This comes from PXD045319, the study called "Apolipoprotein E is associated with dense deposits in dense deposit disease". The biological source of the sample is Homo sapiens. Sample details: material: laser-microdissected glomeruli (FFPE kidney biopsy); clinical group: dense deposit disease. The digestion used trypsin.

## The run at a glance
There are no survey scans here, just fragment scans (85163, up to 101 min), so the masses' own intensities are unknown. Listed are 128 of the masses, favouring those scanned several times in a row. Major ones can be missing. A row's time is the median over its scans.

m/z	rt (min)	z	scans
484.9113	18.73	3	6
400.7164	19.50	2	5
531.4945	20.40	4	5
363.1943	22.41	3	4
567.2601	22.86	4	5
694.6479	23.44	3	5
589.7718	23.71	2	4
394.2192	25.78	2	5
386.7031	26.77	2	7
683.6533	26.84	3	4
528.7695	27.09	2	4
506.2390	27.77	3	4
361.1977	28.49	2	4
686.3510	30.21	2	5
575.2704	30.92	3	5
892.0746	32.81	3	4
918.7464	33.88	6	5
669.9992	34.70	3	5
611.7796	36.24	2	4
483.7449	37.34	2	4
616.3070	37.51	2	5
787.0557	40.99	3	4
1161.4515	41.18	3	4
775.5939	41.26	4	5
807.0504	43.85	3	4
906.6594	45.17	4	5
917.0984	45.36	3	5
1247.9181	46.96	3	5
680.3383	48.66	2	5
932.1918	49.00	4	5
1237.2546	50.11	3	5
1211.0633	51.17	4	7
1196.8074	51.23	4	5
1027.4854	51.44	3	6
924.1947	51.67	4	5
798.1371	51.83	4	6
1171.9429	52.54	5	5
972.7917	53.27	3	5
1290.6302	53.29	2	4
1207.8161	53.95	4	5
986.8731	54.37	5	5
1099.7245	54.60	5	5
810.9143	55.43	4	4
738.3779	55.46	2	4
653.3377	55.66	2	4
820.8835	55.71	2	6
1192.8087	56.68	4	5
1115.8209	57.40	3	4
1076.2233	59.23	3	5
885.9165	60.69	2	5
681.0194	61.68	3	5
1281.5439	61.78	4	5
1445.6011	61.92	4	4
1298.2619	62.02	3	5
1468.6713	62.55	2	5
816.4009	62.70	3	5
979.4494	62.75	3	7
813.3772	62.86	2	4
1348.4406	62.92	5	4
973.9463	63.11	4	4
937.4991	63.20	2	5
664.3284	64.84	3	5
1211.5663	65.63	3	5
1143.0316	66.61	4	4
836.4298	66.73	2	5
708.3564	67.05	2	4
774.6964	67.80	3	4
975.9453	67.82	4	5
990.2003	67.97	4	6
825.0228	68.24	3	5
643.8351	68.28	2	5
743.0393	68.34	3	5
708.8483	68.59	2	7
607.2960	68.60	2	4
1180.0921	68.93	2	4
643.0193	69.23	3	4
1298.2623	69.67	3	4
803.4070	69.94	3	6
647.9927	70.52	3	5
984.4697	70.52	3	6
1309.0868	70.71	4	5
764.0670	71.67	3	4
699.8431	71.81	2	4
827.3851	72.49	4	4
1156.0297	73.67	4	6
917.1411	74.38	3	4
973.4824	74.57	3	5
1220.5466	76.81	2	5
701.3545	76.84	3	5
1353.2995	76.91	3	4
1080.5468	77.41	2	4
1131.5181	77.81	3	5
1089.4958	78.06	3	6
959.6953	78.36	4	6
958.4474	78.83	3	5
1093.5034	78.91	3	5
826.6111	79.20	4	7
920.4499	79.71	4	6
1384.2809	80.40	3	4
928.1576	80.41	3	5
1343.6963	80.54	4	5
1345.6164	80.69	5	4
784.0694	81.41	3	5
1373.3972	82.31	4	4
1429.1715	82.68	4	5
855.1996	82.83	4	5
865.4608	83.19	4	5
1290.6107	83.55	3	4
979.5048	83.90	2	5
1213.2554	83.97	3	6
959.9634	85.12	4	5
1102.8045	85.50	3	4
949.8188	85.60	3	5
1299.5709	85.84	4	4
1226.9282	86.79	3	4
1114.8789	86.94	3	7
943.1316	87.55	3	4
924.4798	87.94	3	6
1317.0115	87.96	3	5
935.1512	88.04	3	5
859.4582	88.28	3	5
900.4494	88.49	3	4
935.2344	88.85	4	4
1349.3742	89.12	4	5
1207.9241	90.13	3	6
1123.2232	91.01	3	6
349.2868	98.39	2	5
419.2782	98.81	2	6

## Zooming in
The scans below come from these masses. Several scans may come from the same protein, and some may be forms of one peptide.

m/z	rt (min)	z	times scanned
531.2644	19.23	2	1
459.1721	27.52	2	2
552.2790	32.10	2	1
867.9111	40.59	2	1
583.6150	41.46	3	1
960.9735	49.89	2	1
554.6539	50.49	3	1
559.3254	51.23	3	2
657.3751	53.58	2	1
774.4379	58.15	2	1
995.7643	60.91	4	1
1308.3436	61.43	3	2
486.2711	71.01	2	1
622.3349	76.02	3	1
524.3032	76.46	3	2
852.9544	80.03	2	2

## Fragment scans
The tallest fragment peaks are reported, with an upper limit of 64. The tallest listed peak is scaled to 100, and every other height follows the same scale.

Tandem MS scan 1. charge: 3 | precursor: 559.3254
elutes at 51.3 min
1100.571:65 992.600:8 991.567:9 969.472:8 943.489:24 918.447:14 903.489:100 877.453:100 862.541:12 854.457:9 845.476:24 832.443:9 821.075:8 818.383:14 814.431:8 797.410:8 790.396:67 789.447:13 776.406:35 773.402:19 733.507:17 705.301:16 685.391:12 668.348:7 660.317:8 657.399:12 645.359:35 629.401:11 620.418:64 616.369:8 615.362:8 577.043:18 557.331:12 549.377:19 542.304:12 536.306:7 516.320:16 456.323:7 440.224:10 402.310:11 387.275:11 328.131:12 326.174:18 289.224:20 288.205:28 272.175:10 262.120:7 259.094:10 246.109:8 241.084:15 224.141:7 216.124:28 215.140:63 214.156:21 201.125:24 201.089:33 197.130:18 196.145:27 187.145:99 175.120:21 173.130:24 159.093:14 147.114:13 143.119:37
First choice: KVESLQEEIAFLK[+14.0157]K
Est. probability: 85%
Other contenders: KVESLQEEIAFLKK[+14.0157] (prob. 5%)
Too few site-determining ions to place the modification firmly.
From: Vimentin (VIM, P08670)
Peak assignments (first sequence): 147.11: y1, 289.22: y2, 402.31: y3, 549.38: y4, 557.33: b5, 620.42: y5, 657.40: a6, 685.39: b6, 733.51: y6, 797.41: b7-NH3, 814.43: b7, 862.54: y7, 943.49: b8, 991.57: y8

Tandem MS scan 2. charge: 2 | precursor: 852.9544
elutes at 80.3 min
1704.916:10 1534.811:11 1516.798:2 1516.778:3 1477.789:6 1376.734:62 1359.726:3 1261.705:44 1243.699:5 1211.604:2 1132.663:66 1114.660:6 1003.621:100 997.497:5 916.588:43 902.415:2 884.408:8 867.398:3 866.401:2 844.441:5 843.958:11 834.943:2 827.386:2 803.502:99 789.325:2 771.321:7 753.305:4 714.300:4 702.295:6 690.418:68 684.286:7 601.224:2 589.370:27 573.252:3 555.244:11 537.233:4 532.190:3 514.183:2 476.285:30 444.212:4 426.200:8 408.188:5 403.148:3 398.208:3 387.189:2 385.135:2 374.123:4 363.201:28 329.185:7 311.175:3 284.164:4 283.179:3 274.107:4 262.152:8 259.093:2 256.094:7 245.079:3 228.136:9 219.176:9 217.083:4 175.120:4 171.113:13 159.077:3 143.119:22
First choice: GLGTDEESILTLLTSR
Est. probability: 99%
From: Annexin A5 (ANXA5, P08758)
Peak assignments: 143.12: a2, 159.08: internal GT, 171.11: b2, 175.12: y1, 217.08: internal TD, 228.14: b3, 245.08: internal DE, 256.09: internal GTD-H2O, 259.09: internal EE, 262.15: y2, 274.11: internal GTD, 311.18: b4-H2O, 329.19: b4, 363.20: y3, 374.12: internal DEE, 387.19: internal LGTD, 403.15: internal GTDE, 426.20: b5-H2O, 444.21: b5, 476.29: y4, 555.24: b6-H2O, 573.25: b6, 589.37: y5, 684.29: b7-H2O, 690.42: y6, 702.30: b7, 771.32: b8-H2O, 789.33: b8, 803.50: y7, 843.96: precursor-H2O++, 844.44: precursor-NH3++, 884.41: b9-H2O, 902.42: b9, 916.59: y8, 997.50: b10-H2O, 1003.62: y9, 1114.66: y10-H2O, 1132.66: y10, 1243.70: y11-H2O, 1261.71: y11, 1376.73: y12, 1477.79: y13, 1516.80: y14-H2O, 1534.81: y14, 1704.92: precursor

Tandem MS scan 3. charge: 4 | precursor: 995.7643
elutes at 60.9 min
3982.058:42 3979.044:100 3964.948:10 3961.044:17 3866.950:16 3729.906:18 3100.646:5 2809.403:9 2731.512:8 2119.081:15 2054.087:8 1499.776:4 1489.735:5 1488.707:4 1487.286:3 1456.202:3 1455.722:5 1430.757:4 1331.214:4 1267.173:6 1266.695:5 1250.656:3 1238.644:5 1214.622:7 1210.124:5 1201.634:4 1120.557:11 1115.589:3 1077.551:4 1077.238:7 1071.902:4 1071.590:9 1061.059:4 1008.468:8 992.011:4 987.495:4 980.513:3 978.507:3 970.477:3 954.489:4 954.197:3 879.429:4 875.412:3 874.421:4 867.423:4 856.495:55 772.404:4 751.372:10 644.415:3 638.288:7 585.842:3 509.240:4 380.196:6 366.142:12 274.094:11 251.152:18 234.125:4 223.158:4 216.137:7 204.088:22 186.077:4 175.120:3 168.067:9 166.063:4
First choice: LHEEEIQELQAQIQEQH[+57.0215]VQIDVDVSKPDLTAALR
Est. probability: 35%
From: Vimentin (VIM, P08670), if the peptide is right
Peak assignments: 175.12: y1, 223.16: a2, 251.15: b2, 380.20: b3, 509.24: b4, 585.84: y11++, 638.29: b5, 644.42: y6, 751.37: b6, 772.40: b13-H2O++, 856.50: y8, 879.43: b7, 970.48: b24+++, 1008.47: b8, 1077.24: y28+++, 1120.56: b18++, 1201.63: y21-NH3++, 1210.12: y21++, 1266.70: y22++, 1489.74: b25-H2O++, 3729.91: y32, 3866.95: y33

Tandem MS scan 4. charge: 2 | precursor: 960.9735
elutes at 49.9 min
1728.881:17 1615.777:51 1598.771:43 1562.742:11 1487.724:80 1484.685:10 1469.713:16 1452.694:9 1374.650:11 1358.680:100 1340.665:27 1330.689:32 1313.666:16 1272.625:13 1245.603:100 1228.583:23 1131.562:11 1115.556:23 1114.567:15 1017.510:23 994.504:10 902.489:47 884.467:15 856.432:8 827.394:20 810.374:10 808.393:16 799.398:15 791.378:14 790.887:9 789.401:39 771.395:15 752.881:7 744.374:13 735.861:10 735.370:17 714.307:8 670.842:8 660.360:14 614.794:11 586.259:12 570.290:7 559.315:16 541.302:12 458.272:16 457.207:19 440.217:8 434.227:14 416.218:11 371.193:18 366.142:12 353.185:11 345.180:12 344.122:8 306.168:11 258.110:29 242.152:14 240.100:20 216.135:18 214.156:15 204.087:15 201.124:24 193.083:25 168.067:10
First choice: SKELTTEIDNNIEQISS
Est. probability: 99%
From: Keratin, type I cytoskeletal 10 (KRT10, P13645) (or a close relative), a common contaminant
Peak assignments: 193.08: y2, 201.12: internal IS, 214.16: internal QI-CO, 216.14: b2, 240.10: internal EQ-H2O, 242.15: internal QI, 258.11: internal EQ, 306.17: y3, 344.12: internal DNN, 345.18: b3, 353.19: internal IEQ-H2O, 371.19: internal IEQ, 416.22: y4-H2O, 434.23: y4, 457.21: internal IDNN, 458.27: b4, 541.30: b5-H2O, 559.32: b5, 614.79: b11-NH3++, 660.36: b6, 670.84: b12-H2O++, 735.37: b13-H2O++, 735.86: b13-NH3++, 744.37: b13++, 771.40: b7-H2O, 789.40: b7, 799.40: b14-H2O++, 808.39: b14++, 856.43: b15-NH3++, 884.47: b8-H2O, 902.49: b8, 1017.51: b9, 1131.56: b10, 1228.58: b11-NH3, 1245.60: b11, 1330.69: a12, 1340.67: b12-H2O, 1358.68: b12, 1469.71: b13-H2O, 1487.72: b13, 1598.77: b14-NH3, 1615.78: b14, 1728.88: b15

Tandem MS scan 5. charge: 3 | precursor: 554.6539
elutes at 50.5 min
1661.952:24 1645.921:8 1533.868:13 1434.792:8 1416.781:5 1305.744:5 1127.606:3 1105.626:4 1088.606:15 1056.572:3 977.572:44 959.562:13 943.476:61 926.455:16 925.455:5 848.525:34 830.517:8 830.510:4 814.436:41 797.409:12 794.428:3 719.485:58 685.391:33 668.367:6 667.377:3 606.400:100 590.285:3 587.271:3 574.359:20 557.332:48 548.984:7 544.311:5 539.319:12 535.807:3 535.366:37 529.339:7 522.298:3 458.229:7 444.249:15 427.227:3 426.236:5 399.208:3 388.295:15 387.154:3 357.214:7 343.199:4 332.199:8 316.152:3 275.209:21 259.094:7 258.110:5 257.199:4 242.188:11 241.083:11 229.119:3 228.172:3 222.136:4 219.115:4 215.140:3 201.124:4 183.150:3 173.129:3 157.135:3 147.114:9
Relative to scan 1, this peptide measures about 14.01 Da lighter. Shared peaks include scan 1's b5, b6, b7, b8 and y1. Moved by the same mass: scan 1's y2 to 275.21, y3 to 388.30, y4 to 535.37, y5 to 606.40, y6 to 719.49.
First choice: KVESLQEEIAFLKK
Est. probability: 99%
From: Vimentin (VIM, P08670)
Peak assignments: 147.11: y1, 173.13: internal SL-CO, 201.12: internal SL, 219.12: internal AF, 228.17: b2, 229.12: internal VE, 241.08: internal EE-H2O, 242.19: internal LK, 257.20: y2-H2O, 258.11: internal QE, 259.09: internal EE, 275.21: y2, 316.15: internal VES, 332.20: internal IAF, 343.20: b6++, 357.21: b3, 387.15: internal QEE, 388.30: y3, 399.21: b7-NH3++, 426.24: b4-H2O, 444.25: b4, 458.23: internal ESLQ, 529.34: a5, 535.37: y4, 539.32: b5-H2O, 544.31: y9-H2O++, 548.98: precursor-NH3+++, 557.33: b5, 606.40: y5, 667.38: b6-H2O, 668.37: b6-NH3, 685.39: b6, 719.49: y6, 797.41: b7-NH3, 814.44: b7, 830.51: y7-H2O, 848.53: y7, 926.46: b8-NH3, 943.48: b8, 959.56: y8-H2O, 977.57: y8, 1056.57: b9, 1088.61: y9-NH3, 1105.63: y9, 1127.61: b10, 1305.74: y11, 1416.78: y12-H2O, 1434.79: y12, 1533.87: y13, 1661.95: precursor

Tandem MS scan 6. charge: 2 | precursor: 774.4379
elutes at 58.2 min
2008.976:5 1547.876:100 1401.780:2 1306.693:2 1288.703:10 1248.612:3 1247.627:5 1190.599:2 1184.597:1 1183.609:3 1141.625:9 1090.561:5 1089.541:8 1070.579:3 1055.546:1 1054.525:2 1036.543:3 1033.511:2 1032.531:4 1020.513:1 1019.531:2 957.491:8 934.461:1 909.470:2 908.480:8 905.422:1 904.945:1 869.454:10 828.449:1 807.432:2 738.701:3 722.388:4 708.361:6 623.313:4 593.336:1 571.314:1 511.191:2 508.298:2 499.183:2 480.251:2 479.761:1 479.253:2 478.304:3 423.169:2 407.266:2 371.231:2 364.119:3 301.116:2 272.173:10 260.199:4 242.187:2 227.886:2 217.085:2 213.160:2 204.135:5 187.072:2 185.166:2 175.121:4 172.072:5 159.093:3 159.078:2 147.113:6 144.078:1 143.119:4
First choice: K[+14.0157]VESLQEEIAFLK
Est. probability: 90%
From: Vimentin (VIM, P08670)
Peak assignments: 147.11: y1, 242.19: b2, 260.20: y2, 371.23: b3, 407.27: y3, 478.30: y4, 479.25: b8++, 571.31: b10++, 828.45: b7, 957.49: b8, 1070.58: b9, 1141.63: b10, 1288.70: b11, 1306.69: y11, 1401.78: b12, 1547.88: precursor

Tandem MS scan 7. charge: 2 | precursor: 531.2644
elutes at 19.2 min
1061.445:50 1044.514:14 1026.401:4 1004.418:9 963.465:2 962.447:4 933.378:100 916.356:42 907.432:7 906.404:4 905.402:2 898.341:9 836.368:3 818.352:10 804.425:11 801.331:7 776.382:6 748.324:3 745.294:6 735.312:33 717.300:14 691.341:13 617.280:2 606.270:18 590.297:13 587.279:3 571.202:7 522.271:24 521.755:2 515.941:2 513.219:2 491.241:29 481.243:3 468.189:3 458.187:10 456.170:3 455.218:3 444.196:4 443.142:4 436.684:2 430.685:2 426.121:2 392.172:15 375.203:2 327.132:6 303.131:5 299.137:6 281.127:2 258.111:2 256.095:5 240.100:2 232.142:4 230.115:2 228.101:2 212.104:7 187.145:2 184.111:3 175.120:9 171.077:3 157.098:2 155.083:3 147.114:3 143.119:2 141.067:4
First choice: QELTSQAER
Est. probability: 80%
From: Nuclear mitotic apparatus protein 1 (NUMA1, Q14980), if the peptide is right
Peak assignments: 175.12: y1, 230.12: a2, 240.10: b2-H2O, 258.11: b2, 375.20: y3, 455.22: b4-NH3, 590.30: y5, 691.34: y6, 804.43: y7

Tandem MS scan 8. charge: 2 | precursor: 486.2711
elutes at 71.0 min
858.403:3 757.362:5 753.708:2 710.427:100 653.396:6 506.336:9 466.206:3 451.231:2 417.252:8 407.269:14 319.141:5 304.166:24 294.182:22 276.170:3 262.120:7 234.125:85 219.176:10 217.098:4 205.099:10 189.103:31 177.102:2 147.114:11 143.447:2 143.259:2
First choice: [+57.0215]-GFGFVLFK
Est. probability: 70%
From: Heterogeneous nuclear ribonucleoprotein D0 (HNRNPD, Q14103) (or a close relative), if the peptide is right
Peak assignments: 147.11: y1, 177.10: internal FG-CO, 205.10: internal FG, 234.13: a2, 262.12: b2, 276.17: y2-H2O, 294.18: y2, 304.17: internal GFV, 319.14: b3, 407.27: y3, 417.25: internal GFVL, 466.21: b4, 506.34: y4, 710.43: y6

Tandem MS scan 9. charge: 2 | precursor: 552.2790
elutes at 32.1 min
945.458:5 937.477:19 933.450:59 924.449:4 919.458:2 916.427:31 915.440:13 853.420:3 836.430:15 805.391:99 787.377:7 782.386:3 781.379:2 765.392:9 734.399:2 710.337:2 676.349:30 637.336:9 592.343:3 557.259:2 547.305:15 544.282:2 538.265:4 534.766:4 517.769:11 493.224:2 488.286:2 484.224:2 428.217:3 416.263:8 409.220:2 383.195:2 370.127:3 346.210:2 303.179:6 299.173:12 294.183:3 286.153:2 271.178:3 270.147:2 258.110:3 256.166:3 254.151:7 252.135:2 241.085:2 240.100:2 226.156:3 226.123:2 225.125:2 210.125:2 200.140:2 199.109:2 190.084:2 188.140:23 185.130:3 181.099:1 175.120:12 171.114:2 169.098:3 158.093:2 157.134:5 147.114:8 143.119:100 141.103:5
First choice: [+57.0215]-LQEEMLQR
Est. probability: 90%
From: Vimentin (VIM, P08670)
Peak assignments: 143.12: a1, 158.09: y1-NH3, 171.11: b1, 175.12: y1, 240.10: internal QE-H2O, 258.11: internal QE, 271.18: a2, 286.15: y2-NH3, 299.17: b2, 303.18: y2, 416.26: y3, 428.22: b3, 547.31: y4, 557.26: b4, 676.35: y5, 787.38: y6-H2O, 805.39: y6, 915.44: y7-H2O, 916.43: y7-NH3, 933.45: y7

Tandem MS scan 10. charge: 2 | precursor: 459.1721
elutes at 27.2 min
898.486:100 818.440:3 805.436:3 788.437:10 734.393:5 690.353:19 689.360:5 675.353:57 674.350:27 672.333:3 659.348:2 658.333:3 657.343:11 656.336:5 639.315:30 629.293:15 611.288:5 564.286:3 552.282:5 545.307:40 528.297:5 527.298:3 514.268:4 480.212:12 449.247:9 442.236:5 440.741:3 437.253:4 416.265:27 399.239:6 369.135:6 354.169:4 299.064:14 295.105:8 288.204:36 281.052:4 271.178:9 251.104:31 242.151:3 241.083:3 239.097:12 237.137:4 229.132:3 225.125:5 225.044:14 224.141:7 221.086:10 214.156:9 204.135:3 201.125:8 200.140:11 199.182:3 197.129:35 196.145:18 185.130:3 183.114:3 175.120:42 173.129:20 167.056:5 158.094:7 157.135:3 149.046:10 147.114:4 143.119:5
First choice: unidentified

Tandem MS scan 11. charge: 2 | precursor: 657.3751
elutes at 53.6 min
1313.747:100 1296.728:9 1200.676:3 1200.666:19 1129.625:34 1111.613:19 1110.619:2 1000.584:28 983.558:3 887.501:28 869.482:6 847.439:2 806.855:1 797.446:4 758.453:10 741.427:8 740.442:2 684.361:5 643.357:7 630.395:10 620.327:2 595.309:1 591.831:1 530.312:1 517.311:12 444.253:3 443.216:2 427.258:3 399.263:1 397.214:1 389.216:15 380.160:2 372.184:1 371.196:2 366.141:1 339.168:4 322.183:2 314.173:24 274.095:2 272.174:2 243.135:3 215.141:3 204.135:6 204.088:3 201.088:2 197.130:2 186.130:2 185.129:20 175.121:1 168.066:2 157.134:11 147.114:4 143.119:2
First choice: LAELEQLKGQGK
Est. probability: 99%
From: Vimentin (VIM, P08670)
Peak assignments: 147.11: y1, 157.13: a2, 185.13: b2, 201.09: internal AE, 204.14: y2, 215.14: internal EL-CO, 243.14: internal EL, 314.17: b3, 371.20: internal LEQ, 389.22: y4, 399.26: a4, 427.26: b4, 443.22: internal AELE, 444.25: y8++, 517.31: y5, 591.83: y11-H2O++, 630.40: y6, 684.36: b6, 741.43: y7-NH3, 758.45: y7, 797.45: b7, 869.48: y8-H2O, 887.50: y8, 983.56: y9-NH3, 1000.58: y9, 1110.62: b10, 1111.61: y10-H2O, 1129.63: y10, 1200.67: y11, 1313.75: precursor

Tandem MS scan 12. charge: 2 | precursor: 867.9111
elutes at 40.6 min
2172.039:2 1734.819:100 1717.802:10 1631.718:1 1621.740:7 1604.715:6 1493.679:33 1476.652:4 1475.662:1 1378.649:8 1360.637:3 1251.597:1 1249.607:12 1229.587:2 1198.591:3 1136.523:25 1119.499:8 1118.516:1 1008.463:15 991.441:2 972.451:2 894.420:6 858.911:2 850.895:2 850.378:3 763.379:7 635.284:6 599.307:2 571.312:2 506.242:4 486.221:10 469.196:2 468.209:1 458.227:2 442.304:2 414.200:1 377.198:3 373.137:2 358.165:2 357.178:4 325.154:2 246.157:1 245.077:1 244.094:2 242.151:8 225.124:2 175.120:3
First choice: LQDEIQNMKEEMAR
Est. probability: 99%
From: Vimentin (VIM, P08670)
Peak assignments: 175.12: y1, 225.12: b2-NH3, 242.15: b2, 244.09: internal QD, 245.08: internal DE, 246.16: y2, 357.18: b3, 358.17: internal DEI, 373.14: internal QDE, 377.20: y3, 458.23: a4, 468.21: b4-H2O, 469.20: b4-NH3, 486.22: b4, 506.24: y4, 571.31: a5, 599.31: b5, 635.28: y5, 763.38: y6, 858.91: precursor-H2O++, 894.42: y7, 972.45: b8, 991.44: y8-NH3, 1008.46: y8, 1118.52: y9-H2O, 1119.50: y9-NH3, 1136.52: y9, 1229.59: b10, 1249.61: y10, 1360.64: y11-H2O, 1378.65: y11, 1475.66: y12-H2O, 1476.65: y12-NH3, 1493.68: y12, 1604.72: y13-NH3, 1621.74: y13, 1734.82: precursor

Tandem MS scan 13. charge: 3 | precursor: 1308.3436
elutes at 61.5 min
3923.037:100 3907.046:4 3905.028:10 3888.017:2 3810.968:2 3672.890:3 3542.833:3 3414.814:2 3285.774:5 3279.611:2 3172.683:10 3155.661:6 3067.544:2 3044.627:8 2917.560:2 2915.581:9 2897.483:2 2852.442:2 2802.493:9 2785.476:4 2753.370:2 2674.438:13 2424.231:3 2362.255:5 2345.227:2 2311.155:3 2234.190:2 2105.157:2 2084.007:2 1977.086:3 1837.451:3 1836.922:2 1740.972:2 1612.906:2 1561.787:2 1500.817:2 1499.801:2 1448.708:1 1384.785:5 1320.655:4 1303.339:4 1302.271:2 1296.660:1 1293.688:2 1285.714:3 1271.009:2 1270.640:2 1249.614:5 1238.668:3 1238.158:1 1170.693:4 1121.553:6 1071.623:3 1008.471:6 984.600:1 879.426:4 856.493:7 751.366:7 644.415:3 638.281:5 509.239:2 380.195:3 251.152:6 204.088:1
First choice: LHEEEIQELQAQIQEQHVQIDVDVSKPDLTAALR
Est. probability: 99%
From: Vimentin (VIM, P08670)
Peak assignments: 251.15: b2, 380.20: b3, 509.24: b4, 638.28: b5, 644.42: y6, 751.37: b6, 856.49: y8, 879.43: b7, 984.60: y9, 1008.47: b8, 1071.62: y10, 1121.55: b9, 1170.69: y11, 1238.16: y22++, 1238.67: y22++ 13C, 1249.61: b10, 1285.71: y12, 1293.69: y23-NH3++, 1320.66: b11, 1384.79: y13, 1448.71: b12, 1499.80: y14, 1500.82: y14 13C, 1561.79: b13, 1612.91: y15, 1740.97: y16, 1977.09: y18, 2084.01: b17, 2105.16: y19, 2234.19: y20, 2311.16: b19, 2345.23: y21-NH3, 2362.26: y21, 2424.23: b20, 2674.44: y24, 2753.37: b23, 2785.48: y25-NH3, 2802.49: y25, 2852.44: b24, 2915.58: y26, 3044.63: y27, 3067.54: b26, 3155.66: y28-NH3, 3172.68: y28, 3279.61: b28, 3285.77: y29, 3414.81: y30, 3672.89: y32, 3923.04: precursor

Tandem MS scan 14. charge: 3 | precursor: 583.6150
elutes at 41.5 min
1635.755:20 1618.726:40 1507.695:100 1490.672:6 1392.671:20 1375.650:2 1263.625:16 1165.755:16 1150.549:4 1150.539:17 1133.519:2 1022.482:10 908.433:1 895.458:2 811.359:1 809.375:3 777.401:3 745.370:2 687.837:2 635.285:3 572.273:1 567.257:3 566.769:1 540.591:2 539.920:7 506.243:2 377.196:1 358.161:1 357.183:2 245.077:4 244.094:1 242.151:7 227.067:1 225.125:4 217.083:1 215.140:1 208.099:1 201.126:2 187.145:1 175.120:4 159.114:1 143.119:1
Compared with scan 12, this peptide measures about 14.02 Da heavier. Shared peaks include scan 12's b2, y1, y3, y4 and y5. Moved by the same mass: scan 12's y6 to 777.40, y7 to 908.43, y8 to 1022.48, y9 to 1150.54, y10 to 1263.63.
First choice: LQDEIQNMK[+14.0157]EEMAR
Est. probability: 90%
From: Vimentin (VIM, P08670)
Peak assignments: 175.12: y1, 217.08: internal DE-CO, 225.13: b2-NH3, 227.07: internal DE-H2O, 242.15: b2, 244.09: internal QD, 245.08: internal DE, 358.16: internal DEI, 377.20: y3, 506.24: y4, 566.77: y9-H2O++, 567.26: y9-NH3++, 635.29: y5, 687.84: y11-H2O++, 777.40: y6, 809.38: y13-H2O++, 908.43: y7, 1022.48: y8, 1133.52: y9-NH3, 1150.54: y9, 1263.63: y10, 1375.65: y11-NH3, 1392.67: y11, 1490.67: y12-NH3, 1507.70: y12, 1618.73: y13-NH3, 1635.76: y13

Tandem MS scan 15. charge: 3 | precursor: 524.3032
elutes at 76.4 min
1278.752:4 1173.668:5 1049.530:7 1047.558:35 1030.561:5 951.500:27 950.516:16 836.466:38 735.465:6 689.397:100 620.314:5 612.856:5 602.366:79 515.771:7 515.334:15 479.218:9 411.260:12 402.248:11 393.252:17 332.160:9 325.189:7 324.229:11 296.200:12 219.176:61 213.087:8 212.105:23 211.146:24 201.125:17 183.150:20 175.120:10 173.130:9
First choice: ISLPLPNFSSLNLR
Est. probability: 99%
From: Vimentin (VIM, P08670)
Peak assignments: 173.13: a2, 175.12: y1, 183.15: internal LP-CO, 201.13: b2, 211.15: internal LP, 212.11: internal PN, 296.20: b3-H2O, 324.23: internal LPL, 325.19: internal LPN, 393.25: b4-H2O, 402.25: y3, 411.26: b4, 515.33: y4, 515.77: y9-NH3++, 602.37: y5, 689.40: y6, 836.47: y7, 950.52: y8, 1047.56: y9

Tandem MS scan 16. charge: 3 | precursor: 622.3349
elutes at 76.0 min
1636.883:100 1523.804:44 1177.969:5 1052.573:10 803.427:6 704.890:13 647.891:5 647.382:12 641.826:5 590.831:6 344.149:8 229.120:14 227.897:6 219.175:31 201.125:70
First choice: DLLDDLKSELTGK[+14.0157]FEK
Est. probability: 25%
Other contenders: DLLDDLKSE[+14.0157]LTGKFEK (prob. 5%); DLLDDLKSELTGKFE[+14.0157]K (prob. 5%)
Too few site-determining ions to place the modification firmly.
From: Annexin A5 (ANXA5, P08758), if the peptide is right
Peak assignments (first sequence): 201.13: a2, 229.12: b2, 344.15: internal LDD, 590.83: y10++, 641.83: b12-H2O++, 647.38: y11++, 704.89: y12++, 1052.57: y9, 1523.80: y13, 1636.88: y14

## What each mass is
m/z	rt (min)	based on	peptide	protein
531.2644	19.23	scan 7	QELTSQAER (uncertain)	NUMA1, if the peptide is right
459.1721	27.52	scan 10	not assigned	-
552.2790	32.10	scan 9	[+57.0215]-LQEEMLQR	VIM
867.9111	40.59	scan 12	LQDEIQNMKEEMAR	VIM
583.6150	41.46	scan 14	LQDEIQNMK[+14.0157]EEMAR	VIM
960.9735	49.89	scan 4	SKELTTEIDNNIEQISS	KRT10 (or a close relative), a contaminant
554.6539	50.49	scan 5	KVESLQEEIAFLKK	VIM
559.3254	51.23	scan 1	KVESLQEEIAFLK[+14.0157]K (site uncertain)	VIM
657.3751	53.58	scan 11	LAELEQLKGQGK	VIM
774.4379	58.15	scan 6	K[+14.0157]VESLQEEIAFLK	VIM
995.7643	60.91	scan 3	LHEEEIQELQAQIQEQH[+57.0215]VQIDVDVSKPDLTAALR (only a guess)	VIM, if the peptide is right
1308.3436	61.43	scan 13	LHEEEIQELQAQIQEQHVQIDVDVSKPDLTAALR	VIM
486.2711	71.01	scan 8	[+57.0215]-GFGFVLFK (uncertain)	HNRNPD (or a close relative), if the peptide is right
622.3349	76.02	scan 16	DLLDDLKSELTGK[+14.0157]FEK (only a guess)	ANXA5, if the peptide is right
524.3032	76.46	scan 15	ISLPLPNFSSLNLR	VIM
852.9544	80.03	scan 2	GLGTDEESILTLLTSR	ANXA5

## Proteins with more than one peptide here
- Scans 1, 5, 6, 9, 11, 12, 13, 14 and 15: 7 peptides of Vimentin (VIM, P08670). These scans cover residues 132-143, 189-196, 223-270, 365-378 and 411-424 of its 466 residues. Scan 3 may belong here too.